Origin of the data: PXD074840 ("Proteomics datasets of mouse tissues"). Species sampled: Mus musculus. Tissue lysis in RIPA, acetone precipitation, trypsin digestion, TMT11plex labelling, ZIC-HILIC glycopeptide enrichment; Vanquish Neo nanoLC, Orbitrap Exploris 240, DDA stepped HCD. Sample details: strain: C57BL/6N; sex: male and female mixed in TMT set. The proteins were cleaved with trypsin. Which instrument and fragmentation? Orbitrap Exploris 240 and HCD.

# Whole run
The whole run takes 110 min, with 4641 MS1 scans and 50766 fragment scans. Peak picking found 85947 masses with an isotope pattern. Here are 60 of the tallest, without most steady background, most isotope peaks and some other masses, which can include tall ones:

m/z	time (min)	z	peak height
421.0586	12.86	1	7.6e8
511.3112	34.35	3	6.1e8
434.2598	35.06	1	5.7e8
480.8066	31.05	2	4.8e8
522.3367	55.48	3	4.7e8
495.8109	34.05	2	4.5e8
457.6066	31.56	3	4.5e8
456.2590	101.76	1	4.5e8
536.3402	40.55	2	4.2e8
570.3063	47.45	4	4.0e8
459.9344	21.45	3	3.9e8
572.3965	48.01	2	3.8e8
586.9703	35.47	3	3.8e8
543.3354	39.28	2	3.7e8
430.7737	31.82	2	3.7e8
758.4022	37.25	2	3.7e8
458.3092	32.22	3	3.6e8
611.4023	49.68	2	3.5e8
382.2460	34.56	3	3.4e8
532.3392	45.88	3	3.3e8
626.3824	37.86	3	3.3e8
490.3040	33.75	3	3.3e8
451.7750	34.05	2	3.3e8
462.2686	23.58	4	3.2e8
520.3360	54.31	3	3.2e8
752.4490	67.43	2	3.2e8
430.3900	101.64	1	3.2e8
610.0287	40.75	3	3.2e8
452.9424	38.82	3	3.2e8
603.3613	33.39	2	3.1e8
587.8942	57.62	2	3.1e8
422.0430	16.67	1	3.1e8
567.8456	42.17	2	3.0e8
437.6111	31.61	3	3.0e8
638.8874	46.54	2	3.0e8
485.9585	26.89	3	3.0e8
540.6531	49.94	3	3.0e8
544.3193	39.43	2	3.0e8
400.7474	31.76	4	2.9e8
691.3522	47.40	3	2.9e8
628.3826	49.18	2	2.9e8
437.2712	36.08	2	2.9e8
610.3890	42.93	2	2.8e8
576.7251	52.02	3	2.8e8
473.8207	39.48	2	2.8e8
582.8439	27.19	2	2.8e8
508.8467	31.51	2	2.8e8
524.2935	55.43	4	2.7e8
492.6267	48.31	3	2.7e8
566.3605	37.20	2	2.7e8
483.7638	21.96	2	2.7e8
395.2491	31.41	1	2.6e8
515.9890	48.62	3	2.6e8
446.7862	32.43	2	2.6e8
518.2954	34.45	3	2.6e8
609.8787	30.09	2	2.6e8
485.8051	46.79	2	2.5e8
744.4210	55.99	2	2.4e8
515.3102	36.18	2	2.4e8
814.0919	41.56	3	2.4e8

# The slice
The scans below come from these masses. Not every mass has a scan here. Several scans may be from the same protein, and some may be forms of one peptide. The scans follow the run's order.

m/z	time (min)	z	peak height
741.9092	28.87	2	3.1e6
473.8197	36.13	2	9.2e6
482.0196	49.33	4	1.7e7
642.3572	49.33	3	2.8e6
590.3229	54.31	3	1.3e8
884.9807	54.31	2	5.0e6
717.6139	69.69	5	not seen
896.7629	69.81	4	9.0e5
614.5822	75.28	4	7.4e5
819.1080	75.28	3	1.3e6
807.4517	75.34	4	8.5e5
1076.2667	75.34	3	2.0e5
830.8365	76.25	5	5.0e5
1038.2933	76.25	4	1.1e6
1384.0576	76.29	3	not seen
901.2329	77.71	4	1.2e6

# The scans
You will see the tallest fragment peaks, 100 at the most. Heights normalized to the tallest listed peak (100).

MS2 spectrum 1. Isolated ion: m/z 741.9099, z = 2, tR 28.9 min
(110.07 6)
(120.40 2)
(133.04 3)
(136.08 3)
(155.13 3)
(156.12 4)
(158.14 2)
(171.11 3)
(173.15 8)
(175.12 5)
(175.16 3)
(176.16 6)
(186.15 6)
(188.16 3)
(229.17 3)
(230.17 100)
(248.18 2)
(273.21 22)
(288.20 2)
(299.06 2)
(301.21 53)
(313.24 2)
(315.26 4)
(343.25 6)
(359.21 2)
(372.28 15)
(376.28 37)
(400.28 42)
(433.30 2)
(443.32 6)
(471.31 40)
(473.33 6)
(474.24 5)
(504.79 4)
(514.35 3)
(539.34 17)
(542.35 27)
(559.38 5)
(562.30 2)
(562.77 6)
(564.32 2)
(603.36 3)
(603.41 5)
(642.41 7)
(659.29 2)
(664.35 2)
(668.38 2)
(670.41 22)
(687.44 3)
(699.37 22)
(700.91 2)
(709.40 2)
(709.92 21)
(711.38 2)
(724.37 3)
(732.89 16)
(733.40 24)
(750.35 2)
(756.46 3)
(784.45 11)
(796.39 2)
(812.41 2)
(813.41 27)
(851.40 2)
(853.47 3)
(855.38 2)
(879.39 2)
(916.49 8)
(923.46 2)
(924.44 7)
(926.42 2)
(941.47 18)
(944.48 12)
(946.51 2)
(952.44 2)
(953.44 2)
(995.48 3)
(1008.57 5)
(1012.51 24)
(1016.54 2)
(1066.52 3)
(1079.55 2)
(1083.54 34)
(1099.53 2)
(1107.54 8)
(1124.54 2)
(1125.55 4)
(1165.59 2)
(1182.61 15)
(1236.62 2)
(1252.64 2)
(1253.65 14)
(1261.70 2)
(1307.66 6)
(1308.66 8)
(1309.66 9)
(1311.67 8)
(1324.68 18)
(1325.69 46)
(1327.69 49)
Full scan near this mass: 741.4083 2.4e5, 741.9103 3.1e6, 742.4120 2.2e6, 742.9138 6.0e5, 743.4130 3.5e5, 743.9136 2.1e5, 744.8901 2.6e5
Top candidate: [TMT6plex]-AVAAQNC[Carbamidomethyl]YK[TMT6plex]
ID confidence: confident
Source protein: Triosephosphate isomerase (Tpi1, P17751)
Matched peaks: 376.28 y1; 539.34 y2; 699.37 y3; 813.41 y4; 941.47 y5; 1012.51 y6; 1083.54 y7; 1182.61 y8; 301.21 b1; 400.28 b2; 471.31 b3; 542.35 b4; 670.41 b5; 784.45 b6; 944.48 b7; 1107.54 b8; 796.39 y4-NH3; 924.44 y5-NH3; 995.48 y6-NH3; 1066.52 y7-NH3; 1165.59 y8-NH3; 273.21 a1; 372.28 a2; 443.32 a3; 514.35 a4; 642.41 a5; 756.46 a6; 916.49 a7; 1079.55 a8; 733.40 precursor-NH3²⁺; 171.11 internal VA; 133.04 C(cam) immonium; 136.08 Y immonium; 230.17 intact tag

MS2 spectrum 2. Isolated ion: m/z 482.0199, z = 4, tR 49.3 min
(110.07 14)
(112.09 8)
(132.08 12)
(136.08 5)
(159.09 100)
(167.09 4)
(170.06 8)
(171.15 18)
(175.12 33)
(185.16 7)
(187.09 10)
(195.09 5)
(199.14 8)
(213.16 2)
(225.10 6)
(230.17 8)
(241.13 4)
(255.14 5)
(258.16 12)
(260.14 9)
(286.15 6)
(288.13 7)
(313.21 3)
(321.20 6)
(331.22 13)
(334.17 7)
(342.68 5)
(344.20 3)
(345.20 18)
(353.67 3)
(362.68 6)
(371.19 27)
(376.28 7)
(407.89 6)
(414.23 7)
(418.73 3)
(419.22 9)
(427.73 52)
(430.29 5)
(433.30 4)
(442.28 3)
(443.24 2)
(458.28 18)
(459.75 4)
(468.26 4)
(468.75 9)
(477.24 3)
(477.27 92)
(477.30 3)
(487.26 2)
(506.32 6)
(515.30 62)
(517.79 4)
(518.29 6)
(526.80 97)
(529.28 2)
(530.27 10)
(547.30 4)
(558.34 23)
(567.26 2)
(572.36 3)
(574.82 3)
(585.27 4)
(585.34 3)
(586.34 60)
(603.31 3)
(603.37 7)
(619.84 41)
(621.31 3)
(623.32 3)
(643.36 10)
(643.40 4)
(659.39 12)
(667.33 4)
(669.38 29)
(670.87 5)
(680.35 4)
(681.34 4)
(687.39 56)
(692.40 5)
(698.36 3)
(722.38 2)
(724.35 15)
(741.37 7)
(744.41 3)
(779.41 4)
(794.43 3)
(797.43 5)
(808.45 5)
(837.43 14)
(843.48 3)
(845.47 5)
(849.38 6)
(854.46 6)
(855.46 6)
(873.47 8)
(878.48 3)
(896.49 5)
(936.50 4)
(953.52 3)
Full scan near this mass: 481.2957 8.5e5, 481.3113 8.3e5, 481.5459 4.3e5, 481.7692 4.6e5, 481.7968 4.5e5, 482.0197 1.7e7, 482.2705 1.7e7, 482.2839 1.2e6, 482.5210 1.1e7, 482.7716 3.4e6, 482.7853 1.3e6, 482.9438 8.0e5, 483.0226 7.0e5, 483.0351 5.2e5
Top candidate: [TMT6plex]-DLGATWVVLGHSERR
ID confidence: confident
Source protein: Triosephosphate isomerase (Tpi1, P17751)
Matched peaks: 175.12 y1; 331.22 y2; 547.30 y4; 342.68 y5²⁺; 741.37 y6; 371.19 y6²⁺; 854.46 y7; 427.73 y7²⁺; 953.52 y8; 477.27 y8²⁺; 526.80 y9²⁺; 619.84 y10²⁺; 345.20 b1; 458.28 b2; 515.30 b3; 586.34 b4; 687.39 b5; 873.47 b6; 313.21 y2-H2O; 443.24 y3-NH3; 529.28 y4-H2O; 530.27 y4-NH3; 667.33 y5-NH3; 334.17 y5-NH3²⁺; 724.35 y6-NH3; 362.68 y6-NH3²⁺; 837.43 y7-NH3; 418.73 y7-H2O²⁺; 419.22 y7-NH3²⁺; 936.50 y8-NH3; 468.26 y8-H2O²⁺; 468.75 y8-NH3²⁺; 517.79 y9-H2O²⁺; 518.29 y9-NH3²⁺; 669.38 b5-H2O; 855.46 b6-H2O; 430.29 a2; 558.34 a4; 659.39 a5; 845.47 a6; 167.09 internal GH-CO; 171.15 internal VV-CO; 185.16 internal VL-CO; 195.09 internal GH; 199.14 internal VV; 213.16 internal VL; 258.16 internal WV-CO; 260.14 internal TW-CO; 286.15 internal WV; 288.13 internal TW; 110.07 H immonium; 112.09 R-NH3 immonium; 159.09 W immonium; 230.17 intact tag

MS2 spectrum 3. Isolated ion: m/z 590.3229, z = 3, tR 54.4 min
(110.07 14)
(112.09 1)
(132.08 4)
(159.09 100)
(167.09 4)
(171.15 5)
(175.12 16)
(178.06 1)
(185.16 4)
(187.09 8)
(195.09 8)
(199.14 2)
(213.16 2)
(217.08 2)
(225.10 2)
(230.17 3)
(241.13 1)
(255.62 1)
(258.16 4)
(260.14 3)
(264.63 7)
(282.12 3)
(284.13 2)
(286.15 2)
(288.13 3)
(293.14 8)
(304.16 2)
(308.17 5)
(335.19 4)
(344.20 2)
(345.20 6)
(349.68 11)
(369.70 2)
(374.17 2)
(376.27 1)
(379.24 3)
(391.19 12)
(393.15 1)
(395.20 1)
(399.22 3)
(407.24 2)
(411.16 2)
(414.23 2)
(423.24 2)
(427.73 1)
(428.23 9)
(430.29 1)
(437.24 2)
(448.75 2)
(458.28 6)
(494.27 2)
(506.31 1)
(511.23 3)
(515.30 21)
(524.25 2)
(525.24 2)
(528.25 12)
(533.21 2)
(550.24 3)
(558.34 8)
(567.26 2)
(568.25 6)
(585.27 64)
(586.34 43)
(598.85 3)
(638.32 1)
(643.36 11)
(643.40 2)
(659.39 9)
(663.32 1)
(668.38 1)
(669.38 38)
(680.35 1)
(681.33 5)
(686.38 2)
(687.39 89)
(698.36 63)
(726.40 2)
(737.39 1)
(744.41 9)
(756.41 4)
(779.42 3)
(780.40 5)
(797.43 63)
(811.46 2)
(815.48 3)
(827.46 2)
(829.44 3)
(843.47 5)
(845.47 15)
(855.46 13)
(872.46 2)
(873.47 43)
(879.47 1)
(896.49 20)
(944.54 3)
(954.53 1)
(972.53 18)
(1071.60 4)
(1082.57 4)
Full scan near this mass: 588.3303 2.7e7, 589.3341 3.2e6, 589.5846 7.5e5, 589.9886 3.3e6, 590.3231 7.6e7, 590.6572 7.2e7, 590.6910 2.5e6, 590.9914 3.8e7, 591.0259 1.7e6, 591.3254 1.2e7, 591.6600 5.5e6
Against scan 2, the neutral mass is about 156.10 Da lighter. Recurring here: scan 2's b1, b2, b3, b4, b5, b6 and y1. Shifted by that mass, divided by the ion's charge: that scan's y4 to 391.19 (y3 here), y5²⁺ to 264.63 (y4²⁺ here), y6 to 585.27 (y5 here), y6²⁺ to 293.14 (y5²⁺ here), y7 to 698.36 (y6 here).
Top candidate: [TMT6plex]-DLGATWVVLGHSER
ID confidence: confident
Source protein: Triosephosphate isomerase (Tpi1, P17751)
Matched peaks: 175.12 y1; 304.16 y2; 391.19 y3; 528.25 y4; 264.63 y4²⁺; 585.27 y5; 293.14 y5²⁺; 698.36 y6; 349.68 y6²⁺; 797.43 y7; 399.22 y7²⁺; 896.49 y8; 448.75 y8²⁺; 1082.57 y9; 345.20 b1; 458.28 b2; 515.30 b3; 586.34 b4; 687.39 b5; 873.47 b6; 972.53 b7; 1071.60 b8; 286.15 y2-H2O; 374.17 y3-NH3; 511.23 y4-NH3; 255.62 y4-H2O²⁺; 567.26 y5-H2O; 568.25 y5-NH3; 284.13 y5-H2O²⁺; 680.35 y6-H2O; 681.33 y6-NH3; 779.42 y7-H2O; 780.40 y7-NH3; 879.47 y8-NH3; 669.38 b5-H2O; 855.46 b6-H2O; 954.53 b7-H2O; 430.29 a2; 558.34 a4; 659.39 a5; 845.47 a6; 944.54 a7; 167.09 internal GH-CO; 171.15 internal VV-CO; 185.16 internal VL-CO; 195.09 internal GH; 199.14 internal VV; 213.16 internal VL; 217.08 internal SE; 225.10 internal HS; 260.14 internal TW-CO; 282.12 internal GHS; 288.13 internal TW; 308.17 internal LGH; 395.20 internal LGHS; 407.24 internal VLGH; 411.16 internal GHSE; 110.07 H immonium; 112.09 R-NH3 immonium; 159.09 W immonium; 230.17 intact tag

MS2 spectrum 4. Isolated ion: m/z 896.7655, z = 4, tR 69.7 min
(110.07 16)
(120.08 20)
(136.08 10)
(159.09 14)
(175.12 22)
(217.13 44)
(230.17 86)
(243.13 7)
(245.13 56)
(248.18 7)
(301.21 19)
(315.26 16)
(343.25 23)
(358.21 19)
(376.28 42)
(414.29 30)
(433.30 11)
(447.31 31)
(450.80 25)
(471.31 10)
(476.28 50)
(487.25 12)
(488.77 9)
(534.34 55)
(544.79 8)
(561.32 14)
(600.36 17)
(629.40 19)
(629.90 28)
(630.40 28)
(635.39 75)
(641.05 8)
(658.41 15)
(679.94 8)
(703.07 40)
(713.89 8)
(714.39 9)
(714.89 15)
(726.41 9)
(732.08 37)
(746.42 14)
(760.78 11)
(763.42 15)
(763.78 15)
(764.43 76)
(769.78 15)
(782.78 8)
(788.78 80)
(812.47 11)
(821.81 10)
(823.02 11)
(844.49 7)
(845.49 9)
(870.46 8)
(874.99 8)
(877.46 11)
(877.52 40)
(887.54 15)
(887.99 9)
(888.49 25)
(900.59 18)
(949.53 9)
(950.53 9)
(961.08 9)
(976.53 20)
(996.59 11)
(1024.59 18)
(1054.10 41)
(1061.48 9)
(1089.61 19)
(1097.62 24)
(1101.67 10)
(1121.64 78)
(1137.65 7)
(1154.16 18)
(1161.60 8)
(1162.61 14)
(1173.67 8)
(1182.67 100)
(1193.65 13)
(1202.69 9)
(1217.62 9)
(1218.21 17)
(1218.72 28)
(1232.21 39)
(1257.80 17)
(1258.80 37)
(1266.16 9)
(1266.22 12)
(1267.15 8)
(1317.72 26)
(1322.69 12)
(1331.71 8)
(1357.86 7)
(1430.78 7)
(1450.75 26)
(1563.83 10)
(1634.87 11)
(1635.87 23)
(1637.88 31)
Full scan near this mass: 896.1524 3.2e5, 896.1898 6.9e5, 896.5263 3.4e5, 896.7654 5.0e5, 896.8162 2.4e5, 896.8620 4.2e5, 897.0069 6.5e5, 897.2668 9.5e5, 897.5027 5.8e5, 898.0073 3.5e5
Top candidate: [TMT6plex]-K[TMT6plex]VVDNTTAK[TMT6plex]EFADSLGVPFLETSAK[TMT6plex]
ID confidence: confident
Source protein: Ras-related protein Rab-1B (Rab1b, Q9D1G1)
Matched peaks: 376.28 y1; 447.31 y2; 534.34 y3; 635.39 y4; 764.43 y5; 877.52 y6; 1024.59 y7; 1121.64 y8; 561.32 y8²⁺; 900.59 b4; 450.80 b4²⁺; 823.02 b9²⁺; 887.54 b10²⁺; 961.08 b11²⁺; 641.05 b11³⁺; 996.59 b12²⁺; 1054.10 b13²⁺; 703.07 b13³⁺; 1097.62 b14²⁺; 732.08 b14³⁺; 1154.16 b15²⁺; 769.78 b15³⁺; 1182.67 b16²⁺; 788.78 b16³⁺; 1232.21 b17²⁺; 821.81 b17³⁺; 746.42 y5-H2O; 1202.69 y9-H2O; 600.36 b7-NH3²⁺; 1173.67 b16-H2O²⁺; 217.13 internal PF-CO; 243.13 internal LE; 245.13 internal PF; 358.21 internal PFL; 487.25 internal PFLE; 120.08 F immonium; 230.17 intact tag
Probable second peptide in the scan: [TMT6plex]-IQEYNVLLDTLSR, 2+, precursor 897.00. Ions: 175.12 y1; 471.31 b2; 476.28 y4; 763.42 b4; 877.46 b5; 976.53 b6; 1089.61 b7; 1193.65 y10; 1317.72 b9; 1322.69 y11; 1450.75 y12

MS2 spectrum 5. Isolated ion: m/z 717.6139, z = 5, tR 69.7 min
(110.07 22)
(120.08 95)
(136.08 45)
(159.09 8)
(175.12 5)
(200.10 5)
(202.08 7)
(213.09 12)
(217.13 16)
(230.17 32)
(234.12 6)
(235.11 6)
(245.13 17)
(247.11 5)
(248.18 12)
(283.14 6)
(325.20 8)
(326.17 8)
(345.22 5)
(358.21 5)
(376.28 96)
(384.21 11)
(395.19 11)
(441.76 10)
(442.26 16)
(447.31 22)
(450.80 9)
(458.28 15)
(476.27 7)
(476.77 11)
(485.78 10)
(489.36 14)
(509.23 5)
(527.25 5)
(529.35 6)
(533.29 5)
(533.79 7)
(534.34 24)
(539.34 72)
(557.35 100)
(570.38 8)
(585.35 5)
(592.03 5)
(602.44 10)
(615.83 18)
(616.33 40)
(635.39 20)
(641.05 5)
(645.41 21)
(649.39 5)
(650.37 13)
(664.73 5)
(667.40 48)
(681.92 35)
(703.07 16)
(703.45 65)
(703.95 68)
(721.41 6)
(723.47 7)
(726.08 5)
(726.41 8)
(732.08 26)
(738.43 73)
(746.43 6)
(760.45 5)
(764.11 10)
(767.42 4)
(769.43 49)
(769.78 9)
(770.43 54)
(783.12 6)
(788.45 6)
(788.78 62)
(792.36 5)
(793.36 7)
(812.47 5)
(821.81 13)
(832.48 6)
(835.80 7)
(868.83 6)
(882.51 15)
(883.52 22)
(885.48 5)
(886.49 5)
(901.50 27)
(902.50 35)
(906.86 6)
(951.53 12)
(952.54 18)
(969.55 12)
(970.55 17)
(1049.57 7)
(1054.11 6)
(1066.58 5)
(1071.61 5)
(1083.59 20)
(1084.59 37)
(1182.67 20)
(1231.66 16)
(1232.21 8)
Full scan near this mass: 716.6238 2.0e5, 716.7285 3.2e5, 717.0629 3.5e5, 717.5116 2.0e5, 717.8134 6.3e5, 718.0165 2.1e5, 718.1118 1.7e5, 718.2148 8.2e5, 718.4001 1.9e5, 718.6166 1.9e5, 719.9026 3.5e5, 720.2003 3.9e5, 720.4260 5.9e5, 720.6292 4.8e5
Same neutral mass as scan 4, in a different charge state and at about the same time. Shared peaks include that scan's b16²⁺, b16³⁺, b17²⁺, b17³⁺, y1, y2, y3 and y4.
Top candidate: [TMT6plex]-K[TMT6plex]VVDNTTAK[TMT6plex]EFADSLGVPFLETSAK[TMT6plex]
ID confidence: confident
Source protein: Ras-related protein Rab-1B (Rab1b, Q9D1G1)
Matched peaks: 376.28 y1; 447.31 y2; 534.34 y3; 635.39 y4; 450.80 b4²⁺; 592.03 b10³⁺; 641.05 b11³⁺; 664.73 b12³⁺; 1054.11 b13²⁺; 703.07 b13³⁺; 732.08 b14³⁺; 769.78 b15³⁺; 1182.67 b16²⁺; 788.78 b16³⁺; 1232.21 b17²⁺; 821.81 b17³⁺; 746.43 y5-H2O; 358.21 internal PFL; 120.08 F immonium; 230.17 intact tag

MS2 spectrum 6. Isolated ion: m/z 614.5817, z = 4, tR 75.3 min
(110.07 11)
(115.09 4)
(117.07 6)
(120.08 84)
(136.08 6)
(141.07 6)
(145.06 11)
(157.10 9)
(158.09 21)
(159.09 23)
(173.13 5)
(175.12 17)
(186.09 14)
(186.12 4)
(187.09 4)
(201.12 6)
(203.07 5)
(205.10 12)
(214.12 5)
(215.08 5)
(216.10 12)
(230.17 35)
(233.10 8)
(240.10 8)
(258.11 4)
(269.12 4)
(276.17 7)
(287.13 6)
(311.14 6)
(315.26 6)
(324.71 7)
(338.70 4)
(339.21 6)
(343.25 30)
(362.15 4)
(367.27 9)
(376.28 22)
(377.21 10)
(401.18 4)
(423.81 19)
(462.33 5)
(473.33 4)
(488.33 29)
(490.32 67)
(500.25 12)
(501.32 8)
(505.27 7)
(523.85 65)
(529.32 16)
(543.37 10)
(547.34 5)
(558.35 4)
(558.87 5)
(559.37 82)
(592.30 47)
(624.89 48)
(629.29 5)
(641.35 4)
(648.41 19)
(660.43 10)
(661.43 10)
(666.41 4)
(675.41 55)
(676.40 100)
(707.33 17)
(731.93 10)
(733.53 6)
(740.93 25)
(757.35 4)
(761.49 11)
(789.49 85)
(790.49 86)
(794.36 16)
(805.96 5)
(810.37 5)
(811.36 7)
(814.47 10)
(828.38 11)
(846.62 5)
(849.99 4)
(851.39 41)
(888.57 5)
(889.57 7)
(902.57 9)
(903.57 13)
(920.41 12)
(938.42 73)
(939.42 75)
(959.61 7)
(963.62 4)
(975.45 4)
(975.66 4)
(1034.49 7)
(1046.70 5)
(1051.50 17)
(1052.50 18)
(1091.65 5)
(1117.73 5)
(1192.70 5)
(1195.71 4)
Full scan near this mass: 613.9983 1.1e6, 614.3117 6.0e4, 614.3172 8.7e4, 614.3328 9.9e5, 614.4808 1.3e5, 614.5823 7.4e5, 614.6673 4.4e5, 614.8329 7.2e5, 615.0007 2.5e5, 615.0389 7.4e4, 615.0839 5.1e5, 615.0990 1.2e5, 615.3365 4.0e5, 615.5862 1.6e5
Top candidate: NATNVEQAFMTMAAEIK[TMT6plex]K[TMT6plex]
ID confidence: confident
Source protein: Ras-related protein Rab-1B (Rab1b, Q9D1G1)
Matched peaks: 376.28 y1; 733.53 y2; 367.27 y2²⁺; 846.62 y3; 423.81 y3²⁺; 975.66 y4; 488.33 y4²⁺; 1046.70 y5; 523.85 y5²⁺; 1117.73 y6; 559.37 y6²⁺; 624.89 y7²⁺; 675.41 y8²⁺; 740.93 y9²⁺; 814.47 y10²⁺; 849.99 y11²⁺; 186.09 b2; 287.13 b3; 401.18 b4; 500.25 b5; 629.29 b6; 757.35 b7; 828.38 b8; 975.45 b9; 666.41 y8-H2O²⁺; 731.93 y9-H2O²⁺; 269.12 b3-H2O; 810.37 b8-H2O; 811.36 b8-NH3; 158.09 a2; 120.08 F immonium; 230.17 intact tag

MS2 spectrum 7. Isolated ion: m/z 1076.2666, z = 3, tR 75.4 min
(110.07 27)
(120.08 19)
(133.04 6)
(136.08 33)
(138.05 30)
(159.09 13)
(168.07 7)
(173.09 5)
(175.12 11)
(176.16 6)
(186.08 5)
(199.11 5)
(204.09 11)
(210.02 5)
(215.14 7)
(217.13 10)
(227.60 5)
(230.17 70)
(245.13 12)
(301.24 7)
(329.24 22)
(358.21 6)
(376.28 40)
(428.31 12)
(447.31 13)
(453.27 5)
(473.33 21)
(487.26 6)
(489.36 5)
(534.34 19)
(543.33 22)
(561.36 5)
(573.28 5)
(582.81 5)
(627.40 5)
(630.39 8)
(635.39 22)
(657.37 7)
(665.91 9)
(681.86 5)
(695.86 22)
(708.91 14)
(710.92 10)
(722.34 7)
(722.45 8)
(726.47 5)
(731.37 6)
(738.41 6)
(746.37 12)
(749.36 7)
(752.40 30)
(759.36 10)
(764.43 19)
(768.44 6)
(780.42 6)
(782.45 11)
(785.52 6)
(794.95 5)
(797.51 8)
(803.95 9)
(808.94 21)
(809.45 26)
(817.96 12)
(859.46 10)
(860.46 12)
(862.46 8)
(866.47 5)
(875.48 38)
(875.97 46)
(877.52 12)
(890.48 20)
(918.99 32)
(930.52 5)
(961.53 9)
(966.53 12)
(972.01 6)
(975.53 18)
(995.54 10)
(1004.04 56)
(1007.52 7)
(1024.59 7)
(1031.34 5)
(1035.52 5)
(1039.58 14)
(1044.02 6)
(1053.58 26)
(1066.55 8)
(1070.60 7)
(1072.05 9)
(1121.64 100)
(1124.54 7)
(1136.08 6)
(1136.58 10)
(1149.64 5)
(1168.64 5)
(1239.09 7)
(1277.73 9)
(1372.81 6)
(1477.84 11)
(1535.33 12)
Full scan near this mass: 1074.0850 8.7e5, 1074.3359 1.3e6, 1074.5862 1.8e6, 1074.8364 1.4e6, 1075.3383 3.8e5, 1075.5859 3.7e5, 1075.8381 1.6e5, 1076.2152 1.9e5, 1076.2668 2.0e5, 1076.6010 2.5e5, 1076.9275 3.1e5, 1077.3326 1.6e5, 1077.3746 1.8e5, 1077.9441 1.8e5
Relative to scan 4, the neutral mass is about 357.25 Da lighter. Recurring here: scan 4's y1, y2, y3, y4, y5, y6, y7 and y8. Moved by the same mass, divided by the ion's charge: that scan's b4 to 543.33 (b3 here), b10²⁺ to 708.91 (b9²⁺ here), b11²⁺ to 782.45 (b10²⁺ here), b12²⁺ to 817.96 (b11²⁺ here), b13²⁺ to 875.48 (b12²⁺ here).
Top candidate: [TMT6plex]-VVDNTTAK[TMT6plex]EFADSLGVPFLETSAK[TMT6plex]
ID confidence: confident
Source protein: Ras-related protein Rab-1B (Rab1b, Q9D1G1)
Matched peaks: 376.28 y1; 447.31 y2; 534.34 y3; 635.39 y4; 764.43 y5; 877.52 y6; 1024.59 y7; 1121.64 y8; 1277.73 y10; 1477.84 y12; 329.24 b1; 428.31 b2; 543.33 b3; 657.37 b4; 930.52 b7; 708.91 b9²⁺; 782.45 b10²⁺; 817.96 b11²⁺; 875.48 b12²⁺; 918.99 b13²⁺; 975.53 b14²⁺; 1004.04 b15²⁺; 1053.58 b16²⁺; 1372.81 y11-H2O; 809.45 b11-NH3²⁺; 866.47 b12-H2O²⁺; 966.53 b14-H2O²⁺; 995.54 b15-NH3²⁺; 301.24 a1; 1070.60 precursor-NH3³⁺; 173.09 internal TA; 217.13 internal PF-CO; 245.13 internal PF; 358.21 internal PFL; 487.26 internal PFLE; 120.08 F immonium; 230.17 intact tag; 875.97 b12²⁺+i

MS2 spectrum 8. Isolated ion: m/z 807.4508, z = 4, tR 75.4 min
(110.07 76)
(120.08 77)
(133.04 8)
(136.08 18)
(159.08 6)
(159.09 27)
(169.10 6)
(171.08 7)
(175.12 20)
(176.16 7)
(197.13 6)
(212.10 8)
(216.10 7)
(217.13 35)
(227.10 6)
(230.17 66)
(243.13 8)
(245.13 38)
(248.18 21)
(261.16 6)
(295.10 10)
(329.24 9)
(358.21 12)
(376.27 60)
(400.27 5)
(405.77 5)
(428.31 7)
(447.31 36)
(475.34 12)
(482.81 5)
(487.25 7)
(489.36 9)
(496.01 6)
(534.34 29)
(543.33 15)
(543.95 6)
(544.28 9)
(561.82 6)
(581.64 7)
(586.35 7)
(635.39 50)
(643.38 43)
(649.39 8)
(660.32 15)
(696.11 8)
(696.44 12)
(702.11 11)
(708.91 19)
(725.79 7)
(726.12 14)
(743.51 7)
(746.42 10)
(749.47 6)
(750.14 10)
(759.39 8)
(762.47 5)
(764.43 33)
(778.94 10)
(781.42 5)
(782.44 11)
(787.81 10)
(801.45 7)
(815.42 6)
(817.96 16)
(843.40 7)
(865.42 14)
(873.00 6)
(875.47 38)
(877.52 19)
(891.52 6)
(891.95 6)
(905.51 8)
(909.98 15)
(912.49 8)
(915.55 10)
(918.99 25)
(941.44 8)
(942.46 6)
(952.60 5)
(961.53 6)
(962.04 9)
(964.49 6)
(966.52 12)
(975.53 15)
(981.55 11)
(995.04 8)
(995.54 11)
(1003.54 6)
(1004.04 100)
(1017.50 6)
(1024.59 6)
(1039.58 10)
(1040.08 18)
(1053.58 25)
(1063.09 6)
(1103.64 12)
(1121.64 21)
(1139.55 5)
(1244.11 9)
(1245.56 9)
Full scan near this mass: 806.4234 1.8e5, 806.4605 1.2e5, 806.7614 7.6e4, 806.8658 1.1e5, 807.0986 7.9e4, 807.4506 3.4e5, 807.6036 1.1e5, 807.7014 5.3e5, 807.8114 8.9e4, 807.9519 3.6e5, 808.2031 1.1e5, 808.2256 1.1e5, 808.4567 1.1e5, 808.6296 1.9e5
Same neutral mass as scan 7, at another charge and at about the same time. The peaks in common include scan 7's y1, y2, y3, y4, y5, y6, y7 and y8.
Top candidate: [TMT6plex]-VVDNTTAK[TMT6plex]EFADSLGVPFLETSAK[TMT6plex]
ID confidence: confident
Source protein: Ras-related protein Rab-1B (Rab1b, Q9D1G1)
Matched peaks: 376.27 y1; 447.31 y2; 534.34 y3; 635.39 y4; 764.43 y5; 877.52 y6; 1024.59 y7; 1121.64 y8; 329.24 b1; 428.31 b2; 543.33 b3; 708.91 b9²⁺; 782.44 b10²⁺; 817.96 b11²⁺; 875.47 b12²⁺; 918.99 b13²⁺; 975.53 b14²⁺; 1004.04 b15²⁺; 1053.58 b16²⁺; 746.42 y5-H2O; 1103.64 y8-H2O; 912.49 b7-H2O; 909.98 b13-H2O²⁺; 966.52 b14-H2O²⁺; 995.04 b15-H2O²⁺; 159.08 internal SA; 197.13 internal VP; 216.10 internal NT; 217.13 internal PF-CO; 243.13 internal LE; 245.13 internal PF; 261.16 internal FL; 358.21 internal PFL; 487.25 internal PFLE; 120.08 F immonium; 230.17 intact tag; 995.54 b15-H2O²⁺+i

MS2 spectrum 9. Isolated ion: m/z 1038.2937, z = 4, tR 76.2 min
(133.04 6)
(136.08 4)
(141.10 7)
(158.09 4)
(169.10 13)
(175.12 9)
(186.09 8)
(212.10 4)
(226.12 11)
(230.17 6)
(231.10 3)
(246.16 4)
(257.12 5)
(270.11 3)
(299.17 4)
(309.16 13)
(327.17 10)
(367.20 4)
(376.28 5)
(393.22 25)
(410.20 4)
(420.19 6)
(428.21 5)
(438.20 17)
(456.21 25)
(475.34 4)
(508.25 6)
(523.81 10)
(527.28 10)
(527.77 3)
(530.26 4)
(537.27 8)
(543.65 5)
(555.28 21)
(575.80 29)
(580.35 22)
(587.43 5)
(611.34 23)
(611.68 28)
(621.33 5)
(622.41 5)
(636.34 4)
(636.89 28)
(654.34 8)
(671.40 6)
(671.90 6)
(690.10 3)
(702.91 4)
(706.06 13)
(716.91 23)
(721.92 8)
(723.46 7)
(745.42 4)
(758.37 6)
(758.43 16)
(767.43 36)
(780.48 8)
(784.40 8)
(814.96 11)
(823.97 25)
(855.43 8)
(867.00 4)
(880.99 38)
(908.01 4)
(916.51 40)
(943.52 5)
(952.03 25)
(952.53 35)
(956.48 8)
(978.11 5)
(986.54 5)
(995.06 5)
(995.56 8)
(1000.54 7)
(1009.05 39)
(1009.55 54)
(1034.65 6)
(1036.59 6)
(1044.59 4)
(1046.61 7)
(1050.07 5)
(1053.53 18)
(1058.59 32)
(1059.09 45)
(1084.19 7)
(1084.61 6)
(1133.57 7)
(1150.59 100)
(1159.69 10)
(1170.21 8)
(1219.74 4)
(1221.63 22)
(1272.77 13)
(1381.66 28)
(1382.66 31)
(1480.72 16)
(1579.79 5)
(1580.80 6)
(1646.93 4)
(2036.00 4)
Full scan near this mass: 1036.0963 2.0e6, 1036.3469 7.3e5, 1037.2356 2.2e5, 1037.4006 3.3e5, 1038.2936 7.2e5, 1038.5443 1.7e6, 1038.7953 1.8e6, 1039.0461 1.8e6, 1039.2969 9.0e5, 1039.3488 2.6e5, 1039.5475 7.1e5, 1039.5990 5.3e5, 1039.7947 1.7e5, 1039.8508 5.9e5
Top candidate: [TMT6plex]-K[TMT6plex]C[Carbamidomethyl]LGELIC[Carbamidomethyl]TLNAANVPAGTEVVC[Carbamidomethyl]APPTAYIDFAR
ID confidence: confident
Source protein: Triosephosphate isomerase (Tpi1, P17751)
Matched peaks: 175.12 y1; 246.16 y2; 393.22 y3; 508.25 y4; 621.33 y5; 784.40 y6; 855.43 y7; 956.48 y8; 1053.53 y9; 1150.59 y10; 575.80 y10²⁺; 1221.63 y11; 1381.66 y12; 1480.72 y13; 1579.79 y14; 587.43 b1; 1046.61 b5; 523.81 b5²⁺; 1159.69 b6; 580.35 b6²⁺; 1272.77 b7; 636.89 b7²⁺; 716.91 b8²⁺; 767.43 b9²⁺; 1646.93 b10; 823.97 b10²⁺; 880.99 b11²⁺; 916.51 b12²⁺; 952.03 b13²⁺; 1009.05 b14²⁺; 1058.59 b15²⁺; 158.09 y1-NH3; 1133.57 y10-NH3; 758.43 b9-H2O²⁺; 814.96 b10-H2O²⁺; 908.01 b12-NH3²⁺; 943.52 b13-NH3²⁺; 1000.54 b14-NH3²⁺; 1050.07 b15-NH3²⁺; 141.10 internal PA-CO; 169.10 internal PA; 186.09 internal NA; 226.12 internal PAG; 231.10 internal TE; 257.12 internal NAA; 299.17 internal LNA; 327.17 internal PAGT; 367.20 internal APPT; 456.21 internal PAGTE; 530.26 internal PPTAY; 555.28 internal PAGTEV; 133.04 C(cam) immonium; 136.08 Y immonium; 230.17 intact tag; 952.53 b13²⁺+i; 1009.55 b14²⁺+i; 1059.09 b15²⁺+i; 1382.66 y12+i; 1580.80 y14+i

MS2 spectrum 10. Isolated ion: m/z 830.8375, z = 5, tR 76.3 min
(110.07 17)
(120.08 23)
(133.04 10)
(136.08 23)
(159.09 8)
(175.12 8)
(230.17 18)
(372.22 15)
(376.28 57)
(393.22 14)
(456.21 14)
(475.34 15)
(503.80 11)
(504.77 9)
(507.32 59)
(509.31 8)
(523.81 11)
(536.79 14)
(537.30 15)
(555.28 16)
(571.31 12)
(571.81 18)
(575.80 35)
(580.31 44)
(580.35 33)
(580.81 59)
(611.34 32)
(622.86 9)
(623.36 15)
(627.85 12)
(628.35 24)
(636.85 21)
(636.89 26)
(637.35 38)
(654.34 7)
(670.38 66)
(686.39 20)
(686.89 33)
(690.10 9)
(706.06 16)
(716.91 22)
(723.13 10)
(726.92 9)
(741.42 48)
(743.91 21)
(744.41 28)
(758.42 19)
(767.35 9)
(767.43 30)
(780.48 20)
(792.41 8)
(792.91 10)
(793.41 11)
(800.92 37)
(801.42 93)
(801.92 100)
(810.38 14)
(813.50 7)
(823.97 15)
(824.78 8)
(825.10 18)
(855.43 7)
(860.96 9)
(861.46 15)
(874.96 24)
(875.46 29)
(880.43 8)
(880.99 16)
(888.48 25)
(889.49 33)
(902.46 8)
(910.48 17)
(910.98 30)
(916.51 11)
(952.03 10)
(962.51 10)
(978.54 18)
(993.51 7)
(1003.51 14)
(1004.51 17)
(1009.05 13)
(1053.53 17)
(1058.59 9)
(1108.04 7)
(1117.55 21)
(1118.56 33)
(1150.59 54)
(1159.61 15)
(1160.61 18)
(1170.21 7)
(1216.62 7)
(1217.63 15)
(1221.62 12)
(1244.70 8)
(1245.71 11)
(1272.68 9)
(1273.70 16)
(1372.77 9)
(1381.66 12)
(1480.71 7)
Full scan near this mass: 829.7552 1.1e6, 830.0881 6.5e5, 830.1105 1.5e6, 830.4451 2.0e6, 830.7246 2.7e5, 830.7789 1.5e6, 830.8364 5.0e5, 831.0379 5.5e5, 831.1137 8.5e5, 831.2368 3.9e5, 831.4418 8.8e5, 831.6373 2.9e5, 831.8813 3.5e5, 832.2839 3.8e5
Same neutral mass as scan 9, in a different charge state and at about the same time. Recurring here: scan 9's y3, y7, y9, y10, y10²⁺, y11, y12 and y13.
Top candidate: [TMT6plex]-K[TMT6plex]C[Carbamidomethyl]LGELIC[Carbamidomethyl]TLNAANVPAGTEVVC[Carbamidomethyl]APPTAYIDFAR
ID confidence: confident
Source protein: Triosephosphate isomerase (Tpi1, P17751)
Matched peaks: 175.12 y1; 393.22 y3; 855.43 y7; 1053.53 y9; 1150.59 y10; 575.80 y10²⁺; 1221.62 y11; 1381.66 y12; 1480.71 y13; 523.81 b5²⁺; 580.35 b6²⁺; 636.89 b7²⁺; 716.91 b8²⁺; 767.43 b9²⁺; 823.97 b10²⁺; 880.99 b11²⁺; 916.51 b12²⁺; 952.03 b13²⁺; 1009.05 b14²⁺; 1058.59 b15²⁺; 758.42 b9-H2O²⁺; 456.21 internal PAGTE; 555.28 internal PAGTEV; 120.08 F immonium; 133.04 C(cam) immonium; 136.08 Y immonium; 230.17 intact tag
Probable second peptide in the scan: [TMT6plex]-RLEDLSESIVNDFAYMK[TMT6plex], 3+, precursor 830.11. Ions: 376.28 y1; 507.32 y2; 670.38 y3; 741.42 y4; 888.48 y5; 1003.51 y6; 1117.55 y7; 1159.61 b8; 1216.62 y8

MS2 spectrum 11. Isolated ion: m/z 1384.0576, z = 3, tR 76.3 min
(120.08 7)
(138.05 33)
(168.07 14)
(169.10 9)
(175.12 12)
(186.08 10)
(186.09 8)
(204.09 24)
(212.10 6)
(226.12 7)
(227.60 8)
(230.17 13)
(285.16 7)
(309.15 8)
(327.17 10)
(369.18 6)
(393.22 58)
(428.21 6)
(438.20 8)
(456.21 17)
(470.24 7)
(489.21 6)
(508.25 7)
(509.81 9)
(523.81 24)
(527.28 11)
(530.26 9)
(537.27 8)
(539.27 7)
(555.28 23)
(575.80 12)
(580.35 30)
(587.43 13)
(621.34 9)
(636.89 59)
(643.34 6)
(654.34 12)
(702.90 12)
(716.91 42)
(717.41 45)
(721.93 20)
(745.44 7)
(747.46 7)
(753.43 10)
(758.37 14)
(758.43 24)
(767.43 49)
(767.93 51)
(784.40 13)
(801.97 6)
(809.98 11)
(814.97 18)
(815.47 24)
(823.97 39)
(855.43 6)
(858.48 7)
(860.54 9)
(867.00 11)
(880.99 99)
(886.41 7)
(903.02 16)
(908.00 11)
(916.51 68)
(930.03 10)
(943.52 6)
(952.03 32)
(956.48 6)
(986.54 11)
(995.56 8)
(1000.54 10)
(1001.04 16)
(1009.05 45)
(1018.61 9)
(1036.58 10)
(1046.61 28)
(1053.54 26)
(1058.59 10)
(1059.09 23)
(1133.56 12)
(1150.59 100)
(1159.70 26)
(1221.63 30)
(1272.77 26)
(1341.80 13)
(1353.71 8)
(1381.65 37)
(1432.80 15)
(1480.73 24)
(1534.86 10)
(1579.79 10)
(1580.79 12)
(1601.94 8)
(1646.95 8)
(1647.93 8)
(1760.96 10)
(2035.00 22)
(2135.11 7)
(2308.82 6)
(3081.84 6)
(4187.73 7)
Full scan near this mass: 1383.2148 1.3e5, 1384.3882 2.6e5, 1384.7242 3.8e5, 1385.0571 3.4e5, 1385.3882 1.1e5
Same neutral mass as scan 10, at another charge and at about the same time. Shared peaks include scan 10's y3, y7, y9, y10, y10²⁺, y11, y12 and y13.
Top candidate: [TMT6plex]-K[TMT6plex]C[Carbamidomethyl]LGELIC[Carbamidomethyl]TLNAANVPAGTEVVC[Carbamidomethyl]APPTAYIDFAR
ID confidence: confident
Source protein: Triosephosphate isomerase (Tpi1, P17751)
Matched peaks: 175.12 y1; 393.22 y3; 508.25 y4; 621.34 y5; 784.40 y6; 855.43 y7; 956.48 y8; 1053.54 y9; 1150.59 y10; 575.80 y10²⁺; 1221.63 y11; 1381.65 y12; 1480.73 y13; 1579.79 y14; 2035.00 y19; 587.43 b1; 747.46 b2; 860.54 b3; 1046.61 b5; 523.81 b5²⁺; 1159.70 b6; 580.35 b6²⁺; 1272.77 b7; 636.89 b7²⁺; 1432.80 b8; 716.91 b8²⁺; 767.43 b9²⁺; 1646.95 b10; 823.97 b10²⁺; 880.99 b11²⁺; 916.51 b12²⁺; 952.03 b13²⁺; 1009.05 b14²⁺; 1058.59 b15²⁺; 470.24 y8-NH3²⁺; 1133.56 y10-NH3; 758.43 b9-H2O²⁺; 814.97 b10-H2O²⁺; 908.00 b12-NH3²⁺; 943.52 b13-NH3²⁺; 1000.54 b14-NH3²⁺; 1018.61 a5; 169.10 internal PA; 186.09 internal NA; 226.12 internal PAG; 285.16 internal ANV; 327.17 internal PAGT; 456.21 internal PAGTE; 489.21 internal C[Carbamidomethyl]TLN; 530.26 internal PPTAY; 555.28 internal PAGTEV; 643.34 internal PPTAYI; 120.08 F immonium; 230.17 intact tag; 717.41 b8²⁺+i; 767.93 b9²⁺+i; 815.47 b10-H2O²⁺+i; 1001.04 b14-NH3²⁺+i; 1059.09 b15²⁺+i; 1580.79 y14+i

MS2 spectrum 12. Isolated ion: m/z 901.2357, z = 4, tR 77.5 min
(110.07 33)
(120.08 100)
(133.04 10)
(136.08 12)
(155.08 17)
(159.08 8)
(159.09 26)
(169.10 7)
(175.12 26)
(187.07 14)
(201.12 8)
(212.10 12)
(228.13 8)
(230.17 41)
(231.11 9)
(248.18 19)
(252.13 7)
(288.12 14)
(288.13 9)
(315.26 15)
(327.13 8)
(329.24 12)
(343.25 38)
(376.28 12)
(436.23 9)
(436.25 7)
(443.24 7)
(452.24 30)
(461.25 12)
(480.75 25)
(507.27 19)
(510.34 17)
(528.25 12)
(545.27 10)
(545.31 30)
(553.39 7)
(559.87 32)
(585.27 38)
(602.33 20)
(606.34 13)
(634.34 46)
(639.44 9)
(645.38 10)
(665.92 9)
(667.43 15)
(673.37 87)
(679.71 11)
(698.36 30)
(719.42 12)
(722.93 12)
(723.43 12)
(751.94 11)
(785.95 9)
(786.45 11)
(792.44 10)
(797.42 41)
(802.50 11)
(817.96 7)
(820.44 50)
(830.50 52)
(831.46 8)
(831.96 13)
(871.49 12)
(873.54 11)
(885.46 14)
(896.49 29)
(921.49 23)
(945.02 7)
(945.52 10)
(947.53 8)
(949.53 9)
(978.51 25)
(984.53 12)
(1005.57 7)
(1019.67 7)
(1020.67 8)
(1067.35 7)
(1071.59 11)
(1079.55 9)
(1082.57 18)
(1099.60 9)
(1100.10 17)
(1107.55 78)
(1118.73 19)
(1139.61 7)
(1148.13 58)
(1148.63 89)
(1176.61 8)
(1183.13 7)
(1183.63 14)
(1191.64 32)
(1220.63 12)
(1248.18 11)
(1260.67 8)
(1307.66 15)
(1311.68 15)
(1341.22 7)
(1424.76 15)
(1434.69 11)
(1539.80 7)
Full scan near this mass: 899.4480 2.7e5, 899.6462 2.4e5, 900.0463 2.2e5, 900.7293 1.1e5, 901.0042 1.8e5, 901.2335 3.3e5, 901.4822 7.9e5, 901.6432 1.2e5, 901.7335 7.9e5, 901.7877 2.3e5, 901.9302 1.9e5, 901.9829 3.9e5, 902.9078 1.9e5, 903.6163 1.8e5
Relative to scan 3, this peptide measures about 1832.97 Da heavier. The peaks in common include scan 3's y1, y4, y5, y6, y7, y8 and y9.
Top candidate: [TMT6plex]-VTN[Deamidated]GAFTGEISPGMIK[TMT6plex]DLGATWVVLGHSER
ID confidence: confident
Source protein: Triosephosphate isomerase (Tpi1, P17751)
Matched peaks: 175.12 y1; 528.25 y4; 585.27 y5; 698.36 y6; 797.42 y7; 896.49 y8; 1082.57 y9; 1183.63 y10; 1311.68 y12; 1424.76 y13; 1539.80 y14; 1005.57 y16²⁺; 1099.60 y18²⁺; 1148.13 y19²⁺; 1191.64 y20²⁺; 1248.18 y21²⁺; 1341.22 y23²⁺; 329.24 b1; 545.31 b3; 602.33 b4; 673.37 b5; 820.44 b6; 921.49 b7; 978.51 b8; 1107.55 b9; 1220.63 b10; 1307.66 b11; 1260.67 b21²⁺; 1139.61 y19-NH3²⁺; 1183.13 y20-NH3²⁺; 645.38 a5; 792.44 a6; 1079.55 a9; 155.08 internal PG; 159.08 internal TG; 187.07 internal GE; 201.12 internal IS; 288.12 internal TGE; 288.13 internal TW; 871.49 internal PGMIK[TMT6plex]D; 110.07 H immonium; 120.08 F immonium; 159.09 W immonium; 230.17 intact tag; 1100.10 y18²⁺+i; 1148.63 y19²⁺+i

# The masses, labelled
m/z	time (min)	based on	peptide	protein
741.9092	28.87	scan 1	[TMT6plex]-AVAAQNC[Carbamidomethyl]YK[TMT6plex]	Tpi1
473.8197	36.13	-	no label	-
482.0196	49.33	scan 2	[TMT6plex]-DLGATWVVLGHSERR	Tpi1
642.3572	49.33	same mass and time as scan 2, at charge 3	[TMT6plex]-DLGATWVVLGHSERR	Tpi1
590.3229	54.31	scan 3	[TMT6plex]-DLGATWVVLGHSER	Tpi1
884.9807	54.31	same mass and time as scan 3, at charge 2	[TMT6plex]-DLGATWVVLGHSER	Tpi1
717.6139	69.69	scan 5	[TMT6plex]-K[TMT6plex]VVDNTTAK[TMT6plex]EFADSLGVPFLETSAK[TMT6plex]	Rab1b
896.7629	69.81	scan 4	[TMT6plex]-K[TMT6plex]VVDNTTAK[TMT6plex]EFADSLGVPFLETSAK[TMT6plex]	Rab1b
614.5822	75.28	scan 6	NATNVEQAFMTMAAEIK[TMT6plex]K[TMT6plex]	Rab1b
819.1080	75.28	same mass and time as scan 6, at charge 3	NATNVEQAFMTMAAEIK[TMT6plex]K[TMT6plex]	Rab1b
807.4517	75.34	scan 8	[TMT6plex]-VVDNTTAK[TMT6plex]EFADSLGVPFLETSAK[TMT6plex]	Rab1b
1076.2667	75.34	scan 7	[TMT6plex]-VVDNTTAK[TMT6plex]EFADSLGVPFLETSAK[TMT6plex]	Rab1b
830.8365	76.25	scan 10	[TMT6plex]-K[TMT6plex]C[Carbamidomethyl]LGELIC[Carbamidomethyl]TLNAANVPAGTEVVC[Carbamidomethyl]APPTAYIDFAR	Tpi1
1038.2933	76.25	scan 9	[TMT6plex]-K[TMT6plex]C[Carbamidomethyl]LGELIC[Carbamidomethyl]TLNAANVPAGTEVVC[Carbamidomethyl]APPTAYIDFAR	Tpi1
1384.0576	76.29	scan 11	[TMT6plex]-K[TMT6plex]C[Carbamidomethyl]LGELIC[Carbamidomethyl]TLNAANVPAGTEVVC[Carbamidomethyl]APPTAYIDFAR	Tpi1
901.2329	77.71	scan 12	[TMT6plex]-VTN[Deamidated]GAFTGEISPGMIK[TMT6plex]DLGATWVVLGHSER	Tpi1

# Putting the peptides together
- Scans 1, 2, 3, 9, 10, 11 and 12: 5 peptides of Triosephosphate isomerase (Tpi1, P17751). These scans cover residues 20-53 and 61-100 of its 249 residues.
- Scans 4, 5, 6, 7 and 8: 3 peptides of Ras-related protein Rab-1B (Rab1b, Q9D1G1). These scans cover residues 129-171 of its 201 residues.